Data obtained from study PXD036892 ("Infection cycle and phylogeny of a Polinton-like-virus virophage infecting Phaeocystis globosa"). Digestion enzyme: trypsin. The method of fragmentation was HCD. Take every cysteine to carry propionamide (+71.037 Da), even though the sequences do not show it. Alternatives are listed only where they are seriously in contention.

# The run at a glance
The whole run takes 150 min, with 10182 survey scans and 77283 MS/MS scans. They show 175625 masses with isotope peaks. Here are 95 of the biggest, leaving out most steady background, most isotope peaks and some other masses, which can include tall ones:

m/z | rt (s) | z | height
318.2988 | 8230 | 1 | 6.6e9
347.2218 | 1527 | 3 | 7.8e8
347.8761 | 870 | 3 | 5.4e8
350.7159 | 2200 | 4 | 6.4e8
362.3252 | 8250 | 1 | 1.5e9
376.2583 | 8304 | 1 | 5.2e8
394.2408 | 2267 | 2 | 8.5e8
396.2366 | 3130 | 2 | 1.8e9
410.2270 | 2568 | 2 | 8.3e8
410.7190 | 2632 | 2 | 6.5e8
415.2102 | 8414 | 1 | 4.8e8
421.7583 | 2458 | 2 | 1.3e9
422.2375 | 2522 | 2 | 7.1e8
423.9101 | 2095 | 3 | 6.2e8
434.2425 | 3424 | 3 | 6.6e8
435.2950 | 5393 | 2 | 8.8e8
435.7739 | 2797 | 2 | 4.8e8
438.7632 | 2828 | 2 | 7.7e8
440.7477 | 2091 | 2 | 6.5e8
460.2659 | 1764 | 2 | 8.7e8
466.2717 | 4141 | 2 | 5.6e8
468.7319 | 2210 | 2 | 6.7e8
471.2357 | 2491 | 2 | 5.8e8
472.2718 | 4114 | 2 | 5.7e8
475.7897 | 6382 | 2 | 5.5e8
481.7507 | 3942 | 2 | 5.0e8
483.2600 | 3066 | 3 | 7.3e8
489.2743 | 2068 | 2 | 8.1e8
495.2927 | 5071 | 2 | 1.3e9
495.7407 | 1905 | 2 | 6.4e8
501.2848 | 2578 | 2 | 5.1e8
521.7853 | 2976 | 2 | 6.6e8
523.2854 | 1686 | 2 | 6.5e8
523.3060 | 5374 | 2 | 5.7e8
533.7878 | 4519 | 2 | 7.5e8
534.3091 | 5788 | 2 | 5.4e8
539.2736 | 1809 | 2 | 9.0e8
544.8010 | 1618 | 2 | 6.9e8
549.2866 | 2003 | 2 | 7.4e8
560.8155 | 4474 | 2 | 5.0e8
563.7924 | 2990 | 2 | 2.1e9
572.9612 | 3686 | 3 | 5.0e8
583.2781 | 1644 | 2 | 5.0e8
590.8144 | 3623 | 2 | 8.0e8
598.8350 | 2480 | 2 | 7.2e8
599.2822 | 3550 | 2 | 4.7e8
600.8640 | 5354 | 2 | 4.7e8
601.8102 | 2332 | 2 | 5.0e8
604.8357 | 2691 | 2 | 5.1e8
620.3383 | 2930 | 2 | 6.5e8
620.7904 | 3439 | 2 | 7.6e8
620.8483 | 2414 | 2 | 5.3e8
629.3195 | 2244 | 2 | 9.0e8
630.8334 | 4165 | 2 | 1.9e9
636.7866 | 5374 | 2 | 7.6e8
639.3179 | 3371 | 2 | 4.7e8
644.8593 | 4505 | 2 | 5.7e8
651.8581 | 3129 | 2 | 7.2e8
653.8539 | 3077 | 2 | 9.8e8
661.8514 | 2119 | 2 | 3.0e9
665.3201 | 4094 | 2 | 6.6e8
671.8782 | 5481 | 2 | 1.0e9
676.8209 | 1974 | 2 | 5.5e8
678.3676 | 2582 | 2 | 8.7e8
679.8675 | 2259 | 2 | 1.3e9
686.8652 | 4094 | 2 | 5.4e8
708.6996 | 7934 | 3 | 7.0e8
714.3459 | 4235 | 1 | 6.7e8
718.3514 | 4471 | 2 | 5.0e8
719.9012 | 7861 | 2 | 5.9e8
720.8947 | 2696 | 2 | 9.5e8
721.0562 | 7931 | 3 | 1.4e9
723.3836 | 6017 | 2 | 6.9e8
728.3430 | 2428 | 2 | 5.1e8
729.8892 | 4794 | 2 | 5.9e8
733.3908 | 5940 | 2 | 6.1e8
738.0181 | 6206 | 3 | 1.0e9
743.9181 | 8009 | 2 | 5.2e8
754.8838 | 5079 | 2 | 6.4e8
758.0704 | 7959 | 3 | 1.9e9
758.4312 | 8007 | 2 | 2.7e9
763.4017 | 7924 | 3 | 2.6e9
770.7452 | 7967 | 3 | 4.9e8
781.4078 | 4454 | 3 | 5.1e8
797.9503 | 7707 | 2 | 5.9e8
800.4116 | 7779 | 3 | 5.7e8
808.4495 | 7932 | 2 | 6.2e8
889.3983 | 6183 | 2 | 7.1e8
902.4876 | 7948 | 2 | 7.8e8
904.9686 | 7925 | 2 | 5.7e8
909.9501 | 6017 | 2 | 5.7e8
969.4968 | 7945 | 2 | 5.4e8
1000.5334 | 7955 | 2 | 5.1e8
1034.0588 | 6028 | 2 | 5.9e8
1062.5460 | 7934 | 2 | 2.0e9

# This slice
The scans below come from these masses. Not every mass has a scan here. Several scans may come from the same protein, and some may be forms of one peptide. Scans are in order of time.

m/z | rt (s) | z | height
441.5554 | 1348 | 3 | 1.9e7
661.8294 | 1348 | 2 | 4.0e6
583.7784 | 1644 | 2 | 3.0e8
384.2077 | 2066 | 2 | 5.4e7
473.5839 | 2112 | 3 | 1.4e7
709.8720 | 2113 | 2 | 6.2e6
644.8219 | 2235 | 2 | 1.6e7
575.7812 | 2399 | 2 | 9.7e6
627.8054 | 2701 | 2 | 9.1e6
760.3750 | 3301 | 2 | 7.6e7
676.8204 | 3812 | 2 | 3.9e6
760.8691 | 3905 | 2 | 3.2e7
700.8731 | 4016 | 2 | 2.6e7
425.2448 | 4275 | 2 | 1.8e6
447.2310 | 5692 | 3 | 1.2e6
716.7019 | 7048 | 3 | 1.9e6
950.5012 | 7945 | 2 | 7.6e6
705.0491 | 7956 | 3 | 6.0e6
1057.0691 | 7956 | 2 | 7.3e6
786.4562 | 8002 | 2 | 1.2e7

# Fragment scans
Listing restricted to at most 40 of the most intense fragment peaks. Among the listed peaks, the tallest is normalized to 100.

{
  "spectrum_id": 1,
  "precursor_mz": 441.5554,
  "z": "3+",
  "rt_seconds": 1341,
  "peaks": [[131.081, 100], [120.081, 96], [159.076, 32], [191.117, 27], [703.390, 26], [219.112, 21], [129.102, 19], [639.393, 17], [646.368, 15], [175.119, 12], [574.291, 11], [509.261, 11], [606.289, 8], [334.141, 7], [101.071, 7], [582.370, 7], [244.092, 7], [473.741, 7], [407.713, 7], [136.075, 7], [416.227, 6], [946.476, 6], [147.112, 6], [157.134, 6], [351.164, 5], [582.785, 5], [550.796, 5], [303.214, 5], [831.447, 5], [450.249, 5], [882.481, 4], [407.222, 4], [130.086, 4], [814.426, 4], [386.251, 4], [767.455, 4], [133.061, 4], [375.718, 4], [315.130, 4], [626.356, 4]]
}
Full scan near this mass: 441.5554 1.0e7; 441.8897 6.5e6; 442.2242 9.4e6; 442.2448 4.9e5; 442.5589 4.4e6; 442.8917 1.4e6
Interpreted peaks: 175.119 y1 +R, 303.214 y2 +K, 450.249 y3 +M[Oxidation], 646.368 y5 +PV, 703.390 y6 +G, 831.447 y7 +Q, 416.227 y7^2, 946.476 y8 +D, 473.741 y8^2, 509.261 y9^2 +A, 159.076 b2 +SA, 386.251 y3-CH4SO, 582.370 y5-CH4SO, 639.393 y6-CH4SO, 767.455 y7-CH4SO, 814.426 y7-NH3, 407.713 y7-NH3^2, 882.481 y8-CH4SO, 131.081 a2, 191.117 AF-CO internal, 219.112 AF internal, 244.092 DQ internal, 315.130 ADQ internal, 334.141 FAD internal, 101.071 imm(Q), 120.081 imm(F)
Match: SAFADQGPVM[Oxidation]KR
Estimated probability: 0.99
Protein: Large ribosomal subunit protein uL22c (rpl22, R9ZRZ7, Phaeocystis globosa)

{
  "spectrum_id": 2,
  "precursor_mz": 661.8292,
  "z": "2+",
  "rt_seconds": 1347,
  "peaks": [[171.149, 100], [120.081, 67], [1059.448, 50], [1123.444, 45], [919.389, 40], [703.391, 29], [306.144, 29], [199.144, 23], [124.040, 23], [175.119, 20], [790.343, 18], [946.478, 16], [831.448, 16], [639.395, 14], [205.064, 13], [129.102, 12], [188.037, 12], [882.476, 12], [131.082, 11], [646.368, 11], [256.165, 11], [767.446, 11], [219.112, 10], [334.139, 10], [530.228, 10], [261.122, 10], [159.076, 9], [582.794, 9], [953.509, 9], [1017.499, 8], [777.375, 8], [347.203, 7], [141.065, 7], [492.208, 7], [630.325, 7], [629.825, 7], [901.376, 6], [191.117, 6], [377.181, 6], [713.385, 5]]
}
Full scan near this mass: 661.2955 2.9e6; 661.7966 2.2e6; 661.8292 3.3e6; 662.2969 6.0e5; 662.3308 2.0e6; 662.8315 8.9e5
Same neutral mass as scan 1, in a different charge state and at about the same time. Recurring here: scan 1's b2, y1, y5, y6, y7 and y8.
Interpreted peaks: 175.119 y1 +R, 646.368 y5, 703.391 y6 +G, 831.448 y7 +Q, 946.478 y8 +D, 582.794 y10^2 +FA, 159.076 b2 +SA, 306.144 b3 +F, 377.181 b4 +A, 492.208 b5 +D, 639.395 y6-CH4SO, 767.446 y7-CH4SO, 882.476 y8-CH4SO, 953.509 y9-CH4SO, 141.065 b2-H2O, 131.082 a2, 629.825 parent-CH4SO^2, 334.139 FAD internal, 120.081 imm(F), 630.325 parent-CH4SO^2 iso1
Match: SAFADQGPVM[Oxidation]KR
Estimated probability: 0.99
Protein: Large ribosomal subunit protein uL22c (rpl22, R9ZRZ7, Phaeocystis globosa)

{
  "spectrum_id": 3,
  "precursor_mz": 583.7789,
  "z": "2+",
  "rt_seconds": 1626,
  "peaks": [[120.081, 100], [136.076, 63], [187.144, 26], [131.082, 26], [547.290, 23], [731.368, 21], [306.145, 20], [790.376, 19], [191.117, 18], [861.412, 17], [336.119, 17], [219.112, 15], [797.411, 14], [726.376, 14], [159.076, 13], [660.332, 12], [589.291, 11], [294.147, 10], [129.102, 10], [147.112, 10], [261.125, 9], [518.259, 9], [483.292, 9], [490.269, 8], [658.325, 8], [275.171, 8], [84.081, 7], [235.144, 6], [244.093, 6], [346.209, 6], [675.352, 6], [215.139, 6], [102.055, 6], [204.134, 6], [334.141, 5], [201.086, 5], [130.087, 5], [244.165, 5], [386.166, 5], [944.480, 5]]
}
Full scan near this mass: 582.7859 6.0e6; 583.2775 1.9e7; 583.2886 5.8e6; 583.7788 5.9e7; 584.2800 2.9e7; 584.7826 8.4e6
Relative to scan 2, the neutral mass is about 156.10 Da lighter. Shared peaks include scan 2's b2 and b3. Moved by the same mass: that scan's y5 to 490.269 (y4 here), y6 to 547.290 (y5 here), y7 to 675.352 (y6 here), y8 to 790.376 (y7 here).
Interpreted peaks: 147.112 y1 +K, 294.147 y2 +M[Oxidation], 490.269 y4 +PV, 547.290 y5 +G, 675.352 y6 +Q, 790.376 y7 +D, 861.412 y8 +A, 159.076 b2 +SA, 306.145 b3 +F, 129.102 y1-H2O, 130.087 y1-NH3, 483.292 y5-CH4SO, 658.325 y6-NH3, 726.376 y7-CH4SO, 797.411 y8-CH4SO, 944.480 y9-CH4SO, 131.082 a2, 191.117 AF-CO internal, 219.112 AF internal, 244.093 DQ internal, 334.141 FAD internal, 84.081 imm(K-NH3), 120.081 imm(F)
Match: SAFADQGPVM[Oxidation]K
Estimated probability: 0.99
Protein: Large ribosomal subunit protein uL22c (rpl22, R9ZRZ7, Phaeocystis globosa)

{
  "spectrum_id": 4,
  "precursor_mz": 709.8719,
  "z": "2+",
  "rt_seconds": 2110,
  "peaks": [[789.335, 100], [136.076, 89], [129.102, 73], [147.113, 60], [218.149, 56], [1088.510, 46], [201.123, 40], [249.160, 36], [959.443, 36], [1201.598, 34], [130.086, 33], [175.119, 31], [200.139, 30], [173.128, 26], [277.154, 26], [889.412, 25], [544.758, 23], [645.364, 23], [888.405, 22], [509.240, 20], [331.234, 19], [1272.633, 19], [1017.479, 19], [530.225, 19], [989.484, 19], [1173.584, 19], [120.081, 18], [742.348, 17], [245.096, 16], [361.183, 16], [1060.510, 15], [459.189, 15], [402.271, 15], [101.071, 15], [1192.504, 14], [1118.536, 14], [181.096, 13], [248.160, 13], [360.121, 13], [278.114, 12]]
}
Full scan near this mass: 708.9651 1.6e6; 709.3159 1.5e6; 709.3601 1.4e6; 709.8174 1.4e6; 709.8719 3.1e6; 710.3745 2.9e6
Interpreted peaks: 147.113 y1 +K, 218.149 y2 +A, 331.234 y3 +L, 402.271 y4 +A, 742.348 b6, 889.412 b7 +F, 1017.479 b8 +Q, 509.240 b8^2, 1088.510 b9 +A, 544.758 b9^2, 1201.598 b10 +L, 1272.633 b11 +A, 129.102 y1-H2O, 130.086 y1-NH3, 200.139 y2-H2O, 201.123 y2-NH3, 989.484 a8, 1060.510 a9, 101.071 imm(Q), 120.081 imm(F)
Match: AQREEQFQALAK
Estimated probability: 0.99
Protein: V-type proton ATPase subunit G (PANT1444_LOCUS7124, A0A7S0HE26, Phaeocystis antarctica)

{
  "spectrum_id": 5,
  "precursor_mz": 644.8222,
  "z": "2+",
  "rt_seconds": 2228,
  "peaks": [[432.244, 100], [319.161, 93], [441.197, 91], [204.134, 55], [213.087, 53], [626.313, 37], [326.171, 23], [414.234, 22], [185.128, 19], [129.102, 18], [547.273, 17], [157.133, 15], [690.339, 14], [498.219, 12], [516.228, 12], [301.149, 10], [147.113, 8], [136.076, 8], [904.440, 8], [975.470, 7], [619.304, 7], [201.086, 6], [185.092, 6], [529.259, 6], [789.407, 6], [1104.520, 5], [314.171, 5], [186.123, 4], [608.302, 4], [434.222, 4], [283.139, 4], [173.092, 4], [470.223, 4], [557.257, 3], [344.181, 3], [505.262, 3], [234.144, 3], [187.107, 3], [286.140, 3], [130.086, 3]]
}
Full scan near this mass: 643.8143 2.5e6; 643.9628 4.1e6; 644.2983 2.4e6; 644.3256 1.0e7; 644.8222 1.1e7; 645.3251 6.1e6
Interpreted peaks: 147.113 y1 +K, 234.144 y2 +S, 434.222 y4 +AE, 505.262 y5 +A, 619.304 y6 +N, 690.339 y7 +A, 789.407 y8 +V, 904.440 y9 +D, 975.470 y10 +A, 1104.520 y11 +E, 185.128 b2 +LA, 314.171 b3 +E, 129.102 y1-H2O, 130.086 y1-NH3, 301.149 y6-H2O^2, 157.133 a2
Match: LAEADVANAAESK
Estimated probability: 0.99
Protein: Sugar phosphate transporter domain-containing protein (PANT1444_LOCUS9599, A0A7S0HH79, Phaeocystis antarctica)

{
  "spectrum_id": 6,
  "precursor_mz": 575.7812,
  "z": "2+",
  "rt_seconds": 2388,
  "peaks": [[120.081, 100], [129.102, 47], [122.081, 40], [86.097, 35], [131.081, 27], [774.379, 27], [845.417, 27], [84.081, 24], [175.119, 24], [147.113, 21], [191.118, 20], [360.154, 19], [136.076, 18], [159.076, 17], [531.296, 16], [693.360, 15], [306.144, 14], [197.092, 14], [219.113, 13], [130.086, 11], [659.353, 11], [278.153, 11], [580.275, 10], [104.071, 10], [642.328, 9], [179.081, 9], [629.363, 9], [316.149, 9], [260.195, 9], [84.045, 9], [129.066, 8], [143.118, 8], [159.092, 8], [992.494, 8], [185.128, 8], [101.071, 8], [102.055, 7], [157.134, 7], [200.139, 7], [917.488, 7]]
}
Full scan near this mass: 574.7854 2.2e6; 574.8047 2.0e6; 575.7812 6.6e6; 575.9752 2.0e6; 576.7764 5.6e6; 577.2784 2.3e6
Compared with scan 3, this peptide measures about 16.00 Da lighter. Recurring here: scan 3's b2, b3 and y1. Shifted by that mass: scan 3's y2 to 278.153, y5 to 531.296, y6 to 659.353, y7 to 774.379, y8 to 845.417.
Interpreted peaks: 147.113 y1 +K, 278.153 y2 +M, 531.296 y5 +GPV, 659.353 y6 +Q, 774.379 y7 +D, 845.417 y8 +A, 992.494 y9 +F, 159.076 b2 +SA, 306.144 b3 +F, 129.102 y1-H2O, 130.086 y1-NH3, 642.328 y6-NH3, 131.081 a2, 191.118 AF-CO internal, 219.113 AF internal, 84.045 imm(Q-NH3), 84.081 imm(K-NH3), 101.071 imm(Q), 120.081 imm(F)
Match: SAFADQGPVMK
Estimated probability: 0.99
Protein: Large ribosomal subunit protein uL22c (rpl22, R9ZRZ7, Phaeocystis globosa)

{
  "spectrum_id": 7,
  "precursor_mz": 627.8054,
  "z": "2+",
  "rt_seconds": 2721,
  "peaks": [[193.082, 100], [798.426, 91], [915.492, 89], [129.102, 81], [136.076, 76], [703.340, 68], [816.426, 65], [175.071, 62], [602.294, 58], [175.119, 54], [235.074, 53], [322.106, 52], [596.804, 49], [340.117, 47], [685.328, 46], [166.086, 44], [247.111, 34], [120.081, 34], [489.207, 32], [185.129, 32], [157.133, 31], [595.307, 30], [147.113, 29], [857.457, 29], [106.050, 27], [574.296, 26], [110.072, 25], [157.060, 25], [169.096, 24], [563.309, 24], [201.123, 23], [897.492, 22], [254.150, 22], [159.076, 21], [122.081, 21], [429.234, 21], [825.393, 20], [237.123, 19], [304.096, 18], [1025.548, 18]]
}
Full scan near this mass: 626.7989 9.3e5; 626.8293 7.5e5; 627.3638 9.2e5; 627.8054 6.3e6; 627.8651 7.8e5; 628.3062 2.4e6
Interpreted peaks: 106.050 y1 +S, 193.082 y2 +S, 340.117 y3 +M[Oxidation], 489.207 b4, 602.294 b5 +I, 703.340 b6 +T, 816.426 b7 +I, 915.492 b8 +V, 175.071 y2-H2O, 322.106 y3-H2O, 247.111 b2-H2O, 685.328 b6-H2O, 237.123 a2, 574.296 a5, 235.074 M[Oxidation]S internal, 110.072 imm(H), 136.076 imm(Y)
Match: YTSHITIVM[Oxidation]SS
Estimated probability: 0.99
Protein: Large ribosomal subunit protein uL22c (rpl22, R9ZRZ7, Phaeocystis globosa)

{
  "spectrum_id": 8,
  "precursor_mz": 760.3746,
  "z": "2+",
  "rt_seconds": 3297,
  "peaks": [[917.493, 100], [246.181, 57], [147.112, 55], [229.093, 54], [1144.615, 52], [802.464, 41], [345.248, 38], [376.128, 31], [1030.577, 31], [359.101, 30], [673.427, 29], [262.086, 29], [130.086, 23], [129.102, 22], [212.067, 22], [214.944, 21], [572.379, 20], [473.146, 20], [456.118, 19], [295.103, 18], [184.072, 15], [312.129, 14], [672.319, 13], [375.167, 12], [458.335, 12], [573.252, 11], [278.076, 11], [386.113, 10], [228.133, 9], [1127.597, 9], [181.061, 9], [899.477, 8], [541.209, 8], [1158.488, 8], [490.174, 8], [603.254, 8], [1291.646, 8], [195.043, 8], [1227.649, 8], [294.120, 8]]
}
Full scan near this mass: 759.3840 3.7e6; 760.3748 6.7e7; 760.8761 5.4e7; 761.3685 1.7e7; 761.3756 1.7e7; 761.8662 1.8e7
Interpreted peaks: 147.112 y1 +K, 246.181 y2 +V, 345.248 y3 +V, 458.335 y4 +L, 572.379 y5 +N, 673.427 y6 +T, 802.464 y7 +E, 917.493 y8 +D, 1030.577 y9 +L, 1144.615 y10 +N, 1291.646 y11 +M[Oxidation], 229.093 b2 +NN, 376.128 b3 +M[Oxidation], 490.174 b4 +N, 603.254 b5 +L, 129.102 y1-H2O, 130.086 y1-NH3, 899.477 y8-H2O, 1127.597 y10-NH3, 1227.649 y11-CH4SO, 212.067 b2-NH3, 312.129 b3-CH4SO, 359.101 b3-NH3, 473.146 b4-NH3, 228.133 NL internal, 262.086 NM[Oxidation] internal, 375.167 M[Oxidation]NL internal
Match: NNM[Oxidation]NLDETNLVVK
Estimated probability: 0.99
Protein: Large ribosomal subunit protein uL22c (rpl22, R9ZRZ7, Phaeocystis globosa)

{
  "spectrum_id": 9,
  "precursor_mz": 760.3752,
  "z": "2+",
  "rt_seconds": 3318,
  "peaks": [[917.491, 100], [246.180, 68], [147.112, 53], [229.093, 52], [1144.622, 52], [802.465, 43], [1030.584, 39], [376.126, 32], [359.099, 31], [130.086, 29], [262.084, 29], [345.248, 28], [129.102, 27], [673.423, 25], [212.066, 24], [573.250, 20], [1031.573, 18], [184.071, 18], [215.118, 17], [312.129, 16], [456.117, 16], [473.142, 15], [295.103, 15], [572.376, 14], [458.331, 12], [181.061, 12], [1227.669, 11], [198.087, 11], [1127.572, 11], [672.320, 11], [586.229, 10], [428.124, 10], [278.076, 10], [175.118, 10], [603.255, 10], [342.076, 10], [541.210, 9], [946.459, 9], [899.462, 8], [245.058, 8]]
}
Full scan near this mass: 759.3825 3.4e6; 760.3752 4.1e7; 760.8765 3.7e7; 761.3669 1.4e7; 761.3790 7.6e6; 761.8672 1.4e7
Same precursor as scan 8 and at about the same time. The peaks in common include scan 8's y3, y4, y5, y6, y7, y8, y9 and y10.
Interpreted peaks: 147.112 y1 +K, 246.180 y2 +V, 345.248 y3 +V, 458.331 y4 +L, 572.376 y5 +N, 673.423 y6 +T, 802.465 y7 +E, 917.491 y8 +D, 1030.584 y9 +L, 1144.622 y10 +N, 229.093 b2 +NN, 376.126 b3 +M[Oxidation], 603.255 b5 +NL, 129.102 y1-H2O, 130.086 y1-NH3, 212.066 b2-NH3, 312.129 b3-CH4SO, 359.099 b3-NH3, 473.142 b4-NH3, 586.229 b5-NH3, 262.084 NM[Oxidation] internal
Match: NNM[Oxidation]NLDETNLVVK
Estimated probability: 0.99
Protein: Large ribosomal subunit protein uL22c (rpl22, R9ZRZ7, Phaeocystis globosa)

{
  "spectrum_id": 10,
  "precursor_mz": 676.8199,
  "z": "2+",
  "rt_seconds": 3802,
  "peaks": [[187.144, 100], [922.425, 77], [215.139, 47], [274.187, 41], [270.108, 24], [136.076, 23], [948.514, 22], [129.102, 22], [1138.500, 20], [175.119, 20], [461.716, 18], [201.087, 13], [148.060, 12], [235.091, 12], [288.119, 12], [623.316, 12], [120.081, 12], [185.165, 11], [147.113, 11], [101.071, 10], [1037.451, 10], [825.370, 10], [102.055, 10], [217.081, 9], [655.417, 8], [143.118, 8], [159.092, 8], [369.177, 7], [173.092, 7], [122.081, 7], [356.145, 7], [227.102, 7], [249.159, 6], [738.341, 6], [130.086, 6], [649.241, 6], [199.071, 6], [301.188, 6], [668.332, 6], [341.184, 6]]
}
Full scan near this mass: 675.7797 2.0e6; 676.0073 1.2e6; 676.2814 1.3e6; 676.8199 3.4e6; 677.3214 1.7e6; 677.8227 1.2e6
Interpreted peaks: 175.119 y1 +R, 274.187 y2 +V, 623.316 y5 +SFD, 738.341 y6 +D, 825.370 y7 +S, 922.425 y8 +P, 461.716 y8^2, 1037.451 y9 +D, 1138.500 y10 +T, 215.139 b2 +TL, 187.144 a2, 199.071 TD-H2O internal, 217.081 TD internal, 649.241 PSDSFD internal, 120.081 imm(F)
Match: TLTDPSDSFDVR
Estimated probability: 0.99
Protein: SMP-30/Gluconolactonase/LRE-like region domain-containing protein (PANT1444_LOCUS3799, A0A7S0E4N9, Phaeocystis antarctica)

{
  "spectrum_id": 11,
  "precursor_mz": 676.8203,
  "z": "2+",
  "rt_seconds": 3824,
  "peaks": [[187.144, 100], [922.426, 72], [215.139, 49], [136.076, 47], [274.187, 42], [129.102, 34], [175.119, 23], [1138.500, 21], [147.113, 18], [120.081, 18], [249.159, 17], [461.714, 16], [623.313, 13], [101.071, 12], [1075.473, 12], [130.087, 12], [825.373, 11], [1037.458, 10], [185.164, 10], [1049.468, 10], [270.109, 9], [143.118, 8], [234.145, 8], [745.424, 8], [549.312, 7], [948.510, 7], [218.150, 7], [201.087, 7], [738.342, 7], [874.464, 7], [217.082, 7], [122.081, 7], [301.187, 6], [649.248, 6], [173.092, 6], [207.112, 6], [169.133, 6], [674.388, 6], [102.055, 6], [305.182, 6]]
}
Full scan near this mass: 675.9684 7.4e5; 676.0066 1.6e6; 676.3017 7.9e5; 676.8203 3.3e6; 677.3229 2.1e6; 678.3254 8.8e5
The same precursor as scan 10 and at about the same time. Recurring here: scan 10's y2, y5, y6, y7, y8, y8^2, y9 and y10.
Interpreted peaks: 175.119 y1 +R, 274.187 y2 +V, 623.313 y5 +SFD, 738.342 y6 +D, 825.373 y7 +S, 922.426 y8 +P, 461.714 y8^2, 1037.458 y9 +D, 1138.500 y10 +T, 215.139 b2 +TL, 187.144 a2, 217.082 TD internal, 649.248 PSDSFD internal, 120.081 imm(F)
Match: TLTDPSDSFDVR
Estimated probability: 0.99
Protein: SMP-30/Gluconolactonase/LRE-like region domain-containing protein (PANT1444_LOCUS3799, A0A7S0E4N9, Phaeocystis antarctica)

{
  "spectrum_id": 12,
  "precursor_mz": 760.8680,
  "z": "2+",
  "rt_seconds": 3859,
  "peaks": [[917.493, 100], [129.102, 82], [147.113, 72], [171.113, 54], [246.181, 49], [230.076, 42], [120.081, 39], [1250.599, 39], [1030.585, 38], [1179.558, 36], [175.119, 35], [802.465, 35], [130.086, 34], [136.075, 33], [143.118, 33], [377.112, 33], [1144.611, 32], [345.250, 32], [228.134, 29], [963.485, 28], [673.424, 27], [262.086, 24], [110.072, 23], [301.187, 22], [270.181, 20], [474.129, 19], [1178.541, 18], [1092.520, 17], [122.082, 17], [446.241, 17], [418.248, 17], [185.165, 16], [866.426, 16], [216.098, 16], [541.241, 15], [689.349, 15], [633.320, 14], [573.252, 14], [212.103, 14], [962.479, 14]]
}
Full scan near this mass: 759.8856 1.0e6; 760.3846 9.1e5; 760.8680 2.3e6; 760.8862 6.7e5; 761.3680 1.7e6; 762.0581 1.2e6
Against scan 9, this peptide measures about 0.99 Da heavier. Shared peaks include scan 9's y1, y2, y3, y6, y7, y8, y9 and y10. Moved by the same mass: that scan's b2 to 230.076, b3 to 377.112.
Interpreted peaks: 147.113 y1 +K, 246.181 y2 +V, 345.250 y3 +V, 673.424 y6 +TNL, 802.465 y7 +E, 917.493 y8 +D, 1030.585 y9 +L, 1144.611 y10 +N, 230.076 b2 +NN[Deamidated], 377.112 b3 +M[Oxidation], 129.102 y1-H2O, 130.086 y1-NH3, 474.129 b4-NH3, 216.098 TN internal, 228.134 NL internal, 262.086 M[Oxidation]N internal
Match: NN[Deamidated]M[Oxidation]NLDETNLVVK
Estimated probability: 0.60
Alternative assignments: N[Deamidated]NM[Oxidation]NLDETNLVVK, probability 0.35
The fragments leave the site open.
Protein: Large ribosomal subunit protein uL22c (rpl22, R9ZRZ7, Phaeocystis globosa)

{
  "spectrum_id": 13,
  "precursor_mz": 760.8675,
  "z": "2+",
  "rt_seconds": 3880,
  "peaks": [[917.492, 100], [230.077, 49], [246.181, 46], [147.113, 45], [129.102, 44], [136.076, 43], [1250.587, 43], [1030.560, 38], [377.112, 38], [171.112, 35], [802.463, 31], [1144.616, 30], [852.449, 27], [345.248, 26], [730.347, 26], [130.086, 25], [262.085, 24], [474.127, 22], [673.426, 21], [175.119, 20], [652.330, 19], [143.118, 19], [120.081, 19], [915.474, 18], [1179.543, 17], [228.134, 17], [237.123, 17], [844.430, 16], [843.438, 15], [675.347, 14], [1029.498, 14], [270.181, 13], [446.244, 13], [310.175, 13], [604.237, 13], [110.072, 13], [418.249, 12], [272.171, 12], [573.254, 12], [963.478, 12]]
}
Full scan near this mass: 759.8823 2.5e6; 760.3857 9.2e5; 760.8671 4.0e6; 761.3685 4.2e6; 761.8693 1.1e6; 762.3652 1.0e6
Compared with scan 9, this peptide measures about 0.98 Da heavier. Recurring here: that scan's y1, y2, y3, y6, y7, y8 and y10. Shifted by that mass: that scan's b2 to 230.077, b3 to 377.112, b5 to 604.237.
Interpreted peaks: 147.113 y1 +K, 246.181 y2 +V, 345.248 y3 +V, 673.426 y6 +TNL, 802.463 y7 +E, 917.492 y8 +D, 1144.616 y10 +NL, 230.077 b2 +NN[Deamidated], 377.112 b3 +M[Oxidation], 604.237 b5 +NL, 129.102 y1-H2O, 130.086 y1-NH3, 474.127 b4-NH3, 228.134 NL internal, 262.085 M[Oxidation]N internal
Match: NN[Deamidated]M[Oxidation]NLDETNLVVK
Estimated probability: 0.55
Alternative assignments: N[Deamidated]NM[Oxidation]NLDETNLVVK, probability 0.45
The fragments leave the site open.
Protein: Large ribosomal subunit protein uL22c (rpl22, R9ZRZ7, Phaeocystis globosa)

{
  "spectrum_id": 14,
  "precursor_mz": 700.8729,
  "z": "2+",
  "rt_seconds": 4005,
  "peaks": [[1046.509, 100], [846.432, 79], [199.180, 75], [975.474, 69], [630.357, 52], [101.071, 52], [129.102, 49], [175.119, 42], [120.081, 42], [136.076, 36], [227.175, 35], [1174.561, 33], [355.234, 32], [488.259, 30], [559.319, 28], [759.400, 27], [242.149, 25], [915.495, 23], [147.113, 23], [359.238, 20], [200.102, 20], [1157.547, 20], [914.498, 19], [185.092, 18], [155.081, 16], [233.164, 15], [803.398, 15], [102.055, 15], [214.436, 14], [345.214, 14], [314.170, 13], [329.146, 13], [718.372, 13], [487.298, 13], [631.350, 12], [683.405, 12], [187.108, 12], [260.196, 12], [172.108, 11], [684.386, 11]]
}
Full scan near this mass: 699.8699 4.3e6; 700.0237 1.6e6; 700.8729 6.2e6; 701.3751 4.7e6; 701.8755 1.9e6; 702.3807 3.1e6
Interpreted peaks: 175.119 y1 +R, 359.238 y3 +AI, 559.319 y5 +AE, 630.357 y6 +A, 759.400 y7 +E, 846.432 y8 +S, 975.474 y9 +E, 1046.509 y10 +A, 1174.561 y11 +Q, 227.175 b2 +LL, 355.234 b3 +Q, 1157.547 y11-NH3, 199.180 a2, 172.108 QA-CO internal, 200.102 QA internal, 242.149 LQ internal, 314.170 EAI internal, 329.146 QAE internal, 101.071 imm(Q), 102.055 imm(E)
Match: LLQAESEAAEAIR
Estimated probability: 0.99
Protein: V-type proton ATPase subunit G (PANT1444_LOCUS7124, A0A7S0HE26, Phaeocystis antarctica)

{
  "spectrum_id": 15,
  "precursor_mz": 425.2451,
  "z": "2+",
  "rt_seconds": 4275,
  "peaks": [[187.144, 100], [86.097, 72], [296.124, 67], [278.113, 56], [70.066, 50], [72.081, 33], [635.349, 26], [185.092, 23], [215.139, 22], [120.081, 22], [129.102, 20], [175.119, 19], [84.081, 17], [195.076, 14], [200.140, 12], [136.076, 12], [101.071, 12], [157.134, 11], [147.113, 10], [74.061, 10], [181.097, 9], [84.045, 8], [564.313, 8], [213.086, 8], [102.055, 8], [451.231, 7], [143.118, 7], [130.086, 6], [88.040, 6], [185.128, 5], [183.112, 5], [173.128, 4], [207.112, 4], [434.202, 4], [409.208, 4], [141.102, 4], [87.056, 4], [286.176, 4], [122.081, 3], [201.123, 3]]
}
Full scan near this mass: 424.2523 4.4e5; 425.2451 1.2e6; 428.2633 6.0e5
Interpreted peaks: 175.119 y1 +R, 451.231 y3 +FE, 564.313 y4 +L, 635.349 y5 +A, 215.139 b2 +TL, 286.176 b3 +A, 434.202 y3-NH3, 74.061 a1, 187.144 a2, 157.134 LA-CO internal, 185.128 LA internal, 84.045 imm(E-H2O), 86.097 imm(L/I), 102.055 imm(E), 120.081 imm(F)
Match: TLALFER
Estimated probability: 0.95
Protein: Peptidase M3A/M3B catalytic domain-containing protein (PANT1444_LOCUS5097, A0A7S0EBG2, Phaeocystis antarctica)

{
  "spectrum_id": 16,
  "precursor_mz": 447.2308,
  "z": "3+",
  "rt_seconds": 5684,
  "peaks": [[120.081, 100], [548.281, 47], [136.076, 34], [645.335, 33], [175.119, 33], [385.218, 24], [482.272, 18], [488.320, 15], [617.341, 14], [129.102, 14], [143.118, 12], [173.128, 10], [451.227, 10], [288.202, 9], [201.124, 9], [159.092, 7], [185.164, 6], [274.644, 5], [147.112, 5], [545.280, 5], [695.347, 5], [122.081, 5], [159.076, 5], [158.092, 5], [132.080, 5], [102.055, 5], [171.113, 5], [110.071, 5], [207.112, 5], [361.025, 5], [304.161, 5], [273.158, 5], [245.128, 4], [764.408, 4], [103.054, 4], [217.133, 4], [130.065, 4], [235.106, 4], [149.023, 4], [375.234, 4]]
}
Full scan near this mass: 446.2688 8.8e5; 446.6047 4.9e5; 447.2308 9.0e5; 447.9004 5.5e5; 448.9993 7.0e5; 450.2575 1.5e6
Interpreted peaks: 175.119 y1 +R, 304.161 y2 +E, 451.227 y3 +F, 548.281 y4 +P, 274.644 y4^2, 695.347 y5 +F, 385.218 b3 +RLD, 482.272 b4 +P, 645.335 b5 +Y, 158.092 y1-NH3, 617.341 a5, 217.133 FP-CO internal, 245.128 FP internal, 102.055 imm(E), 120.081 imm(F), 136.076 imm(Y)
Match: RLDPYFPFER
Estimated probability: 0.99
Protein: Peptidase M3A/M3B catalytic domain-containing protein (PANT1444_LOCUS5097, A0A7S0EBG2, Phaeocystis antarctica)

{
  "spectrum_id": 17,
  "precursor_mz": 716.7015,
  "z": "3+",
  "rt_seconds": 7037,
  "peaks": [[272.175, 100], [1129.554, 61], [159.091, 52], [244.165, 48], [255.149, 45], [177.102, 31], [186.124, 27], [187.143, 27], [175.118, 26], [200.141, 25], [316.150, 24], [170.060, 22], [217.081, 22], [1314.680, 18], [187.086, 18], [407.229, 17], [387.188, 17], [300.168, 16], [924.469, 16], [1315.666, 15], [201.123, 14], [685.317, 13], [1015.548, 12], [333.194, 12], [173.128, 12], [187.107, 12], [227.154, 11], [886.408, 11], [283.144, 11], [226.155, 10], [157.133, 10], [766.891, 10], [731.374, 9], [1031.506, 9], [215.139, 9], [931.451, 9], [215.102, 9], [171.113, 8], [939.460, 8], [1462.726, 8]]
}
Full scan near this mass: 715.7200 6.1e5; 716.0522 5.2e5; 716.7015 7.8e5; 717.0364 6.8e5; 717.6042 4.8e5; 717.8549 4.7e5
Interpreted peaks: 244.165 y2 +PK, 407.229 y3 +Y, 685.317 y5 +YD, 931.451 y7 +FV, 1129.554 y9 +PT, 1314.680 y11 +GK, 731.374 y12^2 +F, 766.891 y13^2 +A, 924.469 y16^2 +SEV, 300.168 b2 +WI, 226.155 y2-H2O, 272.175 a2, 171.113 VA internal, 173.128 IS-CO internal, 186.124 GK internal, 201.123 IS internal, 217.081 SE internal, 316.150 SEV internal, 333.194 FGK internal, 387.188 SEVA internal, 159.091 imm(W)
Match: WISEVAFGKPTFVYDYPK at M+1
Estimated probability: 0.99
Protein: asparagine--tRNA ligase (PANT1444_LOCUS1679, A0A7S0DYW5, Phaeocystis antarctica)

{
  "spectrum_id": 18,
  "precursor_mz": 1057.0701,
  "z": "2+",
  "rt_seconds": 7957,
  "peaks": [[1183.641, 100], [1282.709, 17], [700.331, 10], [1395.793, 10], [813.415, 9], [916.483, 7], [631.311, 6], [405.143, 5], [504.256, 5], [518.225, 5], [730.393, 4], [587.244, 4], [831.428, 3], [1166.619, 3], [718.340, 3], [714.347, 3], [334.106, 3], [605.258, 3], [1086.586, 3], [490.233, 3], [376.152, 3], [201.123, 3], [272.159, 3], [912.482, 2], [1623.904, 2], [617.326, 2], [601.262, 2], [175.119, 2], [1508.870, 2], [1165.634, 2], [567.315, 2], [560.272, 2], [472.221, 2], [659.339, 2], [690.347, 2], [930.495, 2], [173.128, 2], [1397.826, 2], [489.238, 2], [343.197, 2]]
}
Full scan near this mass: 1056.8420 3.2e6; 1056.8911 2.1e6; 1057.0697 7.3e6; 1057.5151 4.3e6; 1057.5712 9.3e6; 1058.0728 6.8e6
Interpreted peaks: 175.119 y1 +R, 504.256 y5, 916.483 y9, 1086.586 y11 +GI, 1183.641 y12 +P, 1282.709 y13 +V, 1395.793 y14 +L, 1508.870 y15 +L, 1623.904 y16 +D, 201.123 b2 +TV, 272.159 b3 +A, 343.197 b4 +A, 490.233 b5 +M[Oxidation], 605.258 b6 +D, 718.340 b7 +L, 831.428 b8 +L, 930.495 b9 +V, 1165.634 y12-H2O, 1166.619 y12-NH3, 472.221 b5-H2O, 587.244 b6-H2O, 700.331 b7-H2O, 813.415 b8-H2O, 912.482 b9-H2O, 173.128 a2, 690.347 a7, 334.106 AM[Oxidation]D internal, 376.152 M[Oxidation]DL internal, 405.143 AAM[Oxidation]D internal, 489.238 M[Oxidation]DLL internal, 567.315 PGIGEL internal
Match: TVAAM[Oxidation]DLLVPGIGELIGGSQR
Estimated probability: 0.99
Protein: asparagine--tRNA ligase (PANT1444_LOCUS1679, A0A7S0DYW5, Phaeocystis antarctica)

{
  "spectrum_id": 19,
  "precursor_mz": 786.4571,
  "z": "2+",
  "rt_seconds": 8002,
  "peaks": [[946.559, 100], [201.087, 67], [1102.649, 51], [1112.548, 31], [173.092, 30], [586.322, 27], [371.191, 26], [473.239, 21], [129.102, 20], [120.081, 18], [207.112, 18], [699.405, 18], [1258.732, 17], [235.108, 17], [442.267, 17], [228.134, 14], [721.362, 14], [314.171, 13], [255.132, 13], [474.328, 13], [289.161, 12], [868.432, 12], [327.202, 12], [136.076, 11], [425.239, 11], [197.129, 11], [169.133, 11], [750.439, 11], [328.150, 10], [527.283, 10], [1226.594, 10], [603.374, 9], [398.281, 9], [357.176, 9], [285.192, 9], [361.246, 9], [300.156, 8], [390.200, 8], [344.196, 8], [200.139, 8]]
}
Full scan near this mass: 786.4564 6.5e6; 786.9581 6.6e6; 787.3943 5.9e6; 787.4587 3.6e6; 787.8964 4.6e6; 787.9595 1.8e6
Interpreted peaks: 361.246 y3 +LTK, 474.328 y4 +L, 603.374 y5 +E, 750.439 y6 +F, 946.559 y8 +PV, 1102.649 y10 +GV, 1258.732 y12 +GV, 201.087 b2 +AE, 314.171 b3 +L, 371.191 b4 +G, 527.283 b6 +VG, 129.102 y1-H2O, 173.092 a2, 169.133 VP-CO internal, 197.129 VP internal, 300.156 ELG internal, 327.202 LGVG internal, 344.196 PVF internal, 390.200 FEL internal, 473.239 PVFE internal, 586.322 PVFEL internal, 699.405 PVFELL internal, 120.081 imm(F)
Match: AELGVGVPVFELLTK
Estimated probability: 0.99
Protein: Carrier domain-containing protein (PANT1444_LOCUS17849, A0A7S0NBT0, Phaeocystis antarctica)

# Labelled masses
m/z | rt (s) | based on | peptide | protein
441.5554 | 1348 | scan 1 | SAFADQGPVM[Oxidation]KR | rpl22
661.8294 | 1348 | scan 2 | SAFADQGPVM[Oxidation]KR | rpl22
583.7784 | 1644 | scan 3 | SAFADQGPVM[Oxidation]K | rpl22
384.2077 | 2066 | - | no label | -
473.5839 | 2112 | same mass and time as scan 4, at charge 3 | AQREEQFQALAK | V-type proton ATPase subunit G (A0A7S0HE26)
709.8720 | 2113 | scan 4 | AQREEQFQALAK | V-type proton ATPase subunit G (A0A7S0HE26)
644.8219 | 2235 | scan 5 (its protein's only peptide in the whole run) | LAEADVANAAESK | Sugar phosphate transporter domain-containing protein (A0A7S0HH79) (rests on one peptide)
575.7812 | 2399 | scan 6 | SAFADQGPVMK | rpl22
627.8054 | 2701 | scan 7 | YTSHITIVM[Oxidation]SS | rpl22
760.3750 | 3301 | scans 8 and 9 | NNM[Oxidation]NLDETNLVVK | rpl22
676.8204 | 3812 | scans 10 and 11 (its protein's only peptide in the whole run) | TLTDPSDSFDVR | SMP-30/Gluconolactonase/LRE-like region domain-containing protein (A0A7S0E4N9) (rests on one peptide)
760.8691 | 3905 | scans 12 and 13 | NN[Deamidated]M[Oxidation]NLDETNLVVK (site uncertain) | rpl22
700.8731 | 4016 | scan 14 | LLQAESEAAEAIR | V-type proton ATPase subunit G (A0A7S0HE26)
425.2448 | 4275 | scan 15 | TLALFER | Peptidase M3A/M3B catalytic domain-containing protein (A0A7S0EBG2)
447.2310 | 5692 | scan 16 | RLDPYFPFER | Peptidase M3A/M3B catalytic domain-containing protein (A0A7S0EBG2)
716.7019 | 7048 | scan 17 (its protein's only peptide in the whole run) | WISEVAFGKPTFVYDYPK at M+1 | asparagine--tRNA ligase (A0A7S0DYW5) (rests on one peptide)
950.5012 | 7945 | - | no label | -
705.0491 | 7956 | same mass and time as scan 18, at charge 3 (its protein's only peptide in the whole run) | TVAAM[Oxidation]DLLVPGIGELIGGSQR | asparagine--tRNA ligase (A0A7S0DYW5) (rests on one peptide)
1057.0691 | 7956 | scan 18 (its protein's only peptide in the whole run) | TVAAM[Oxidation]DLLVPGIGELIGGSQR | asparagine--tRNA ligase (A0A7S0DYW5) (rests on one peptide)
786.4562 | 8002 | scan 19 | AELGVGVPVFELLTK | Carrier domain-containing protein (A0A7S0NBT0)

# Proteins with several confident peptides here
- Scans 1, 2, 3, 6, 7, 8, 9, 12 and 13: 4 peptides of Large ribosomal subunit protein uL22c (rpl22, R9ZRZ7, Phaeocystis globosa). These scans cover residues 49-73 and 88-98 of its 98 residues.
- Scans 4 and 14: 2 peptides of V-type proton ATPase subunit G (PANT1444_LOCUS7124, A0A7S0HE26, Phaeocystis antarctica). These scans cover residues 12-24 and 50-61 of its 109 residues.
- Scans 15 and 16: 2 peptides of Peptidase M3A/M3B catalytic domain-containing protein (PANT1444_LOCUS5097, A0A7S0EBG2, Phaeocystis antarctica). These scans cover residues 105-111 and 276-285 of its 646 residues.
- Scans 17 and 18: 2 peptides of asparagine--tRNA ligase (PANT1444_LOCUS1679, A0A7S0DYW5, Phaeocystis antarctica). These scans cover residues 386-403 and 418-438 of its 508 residues.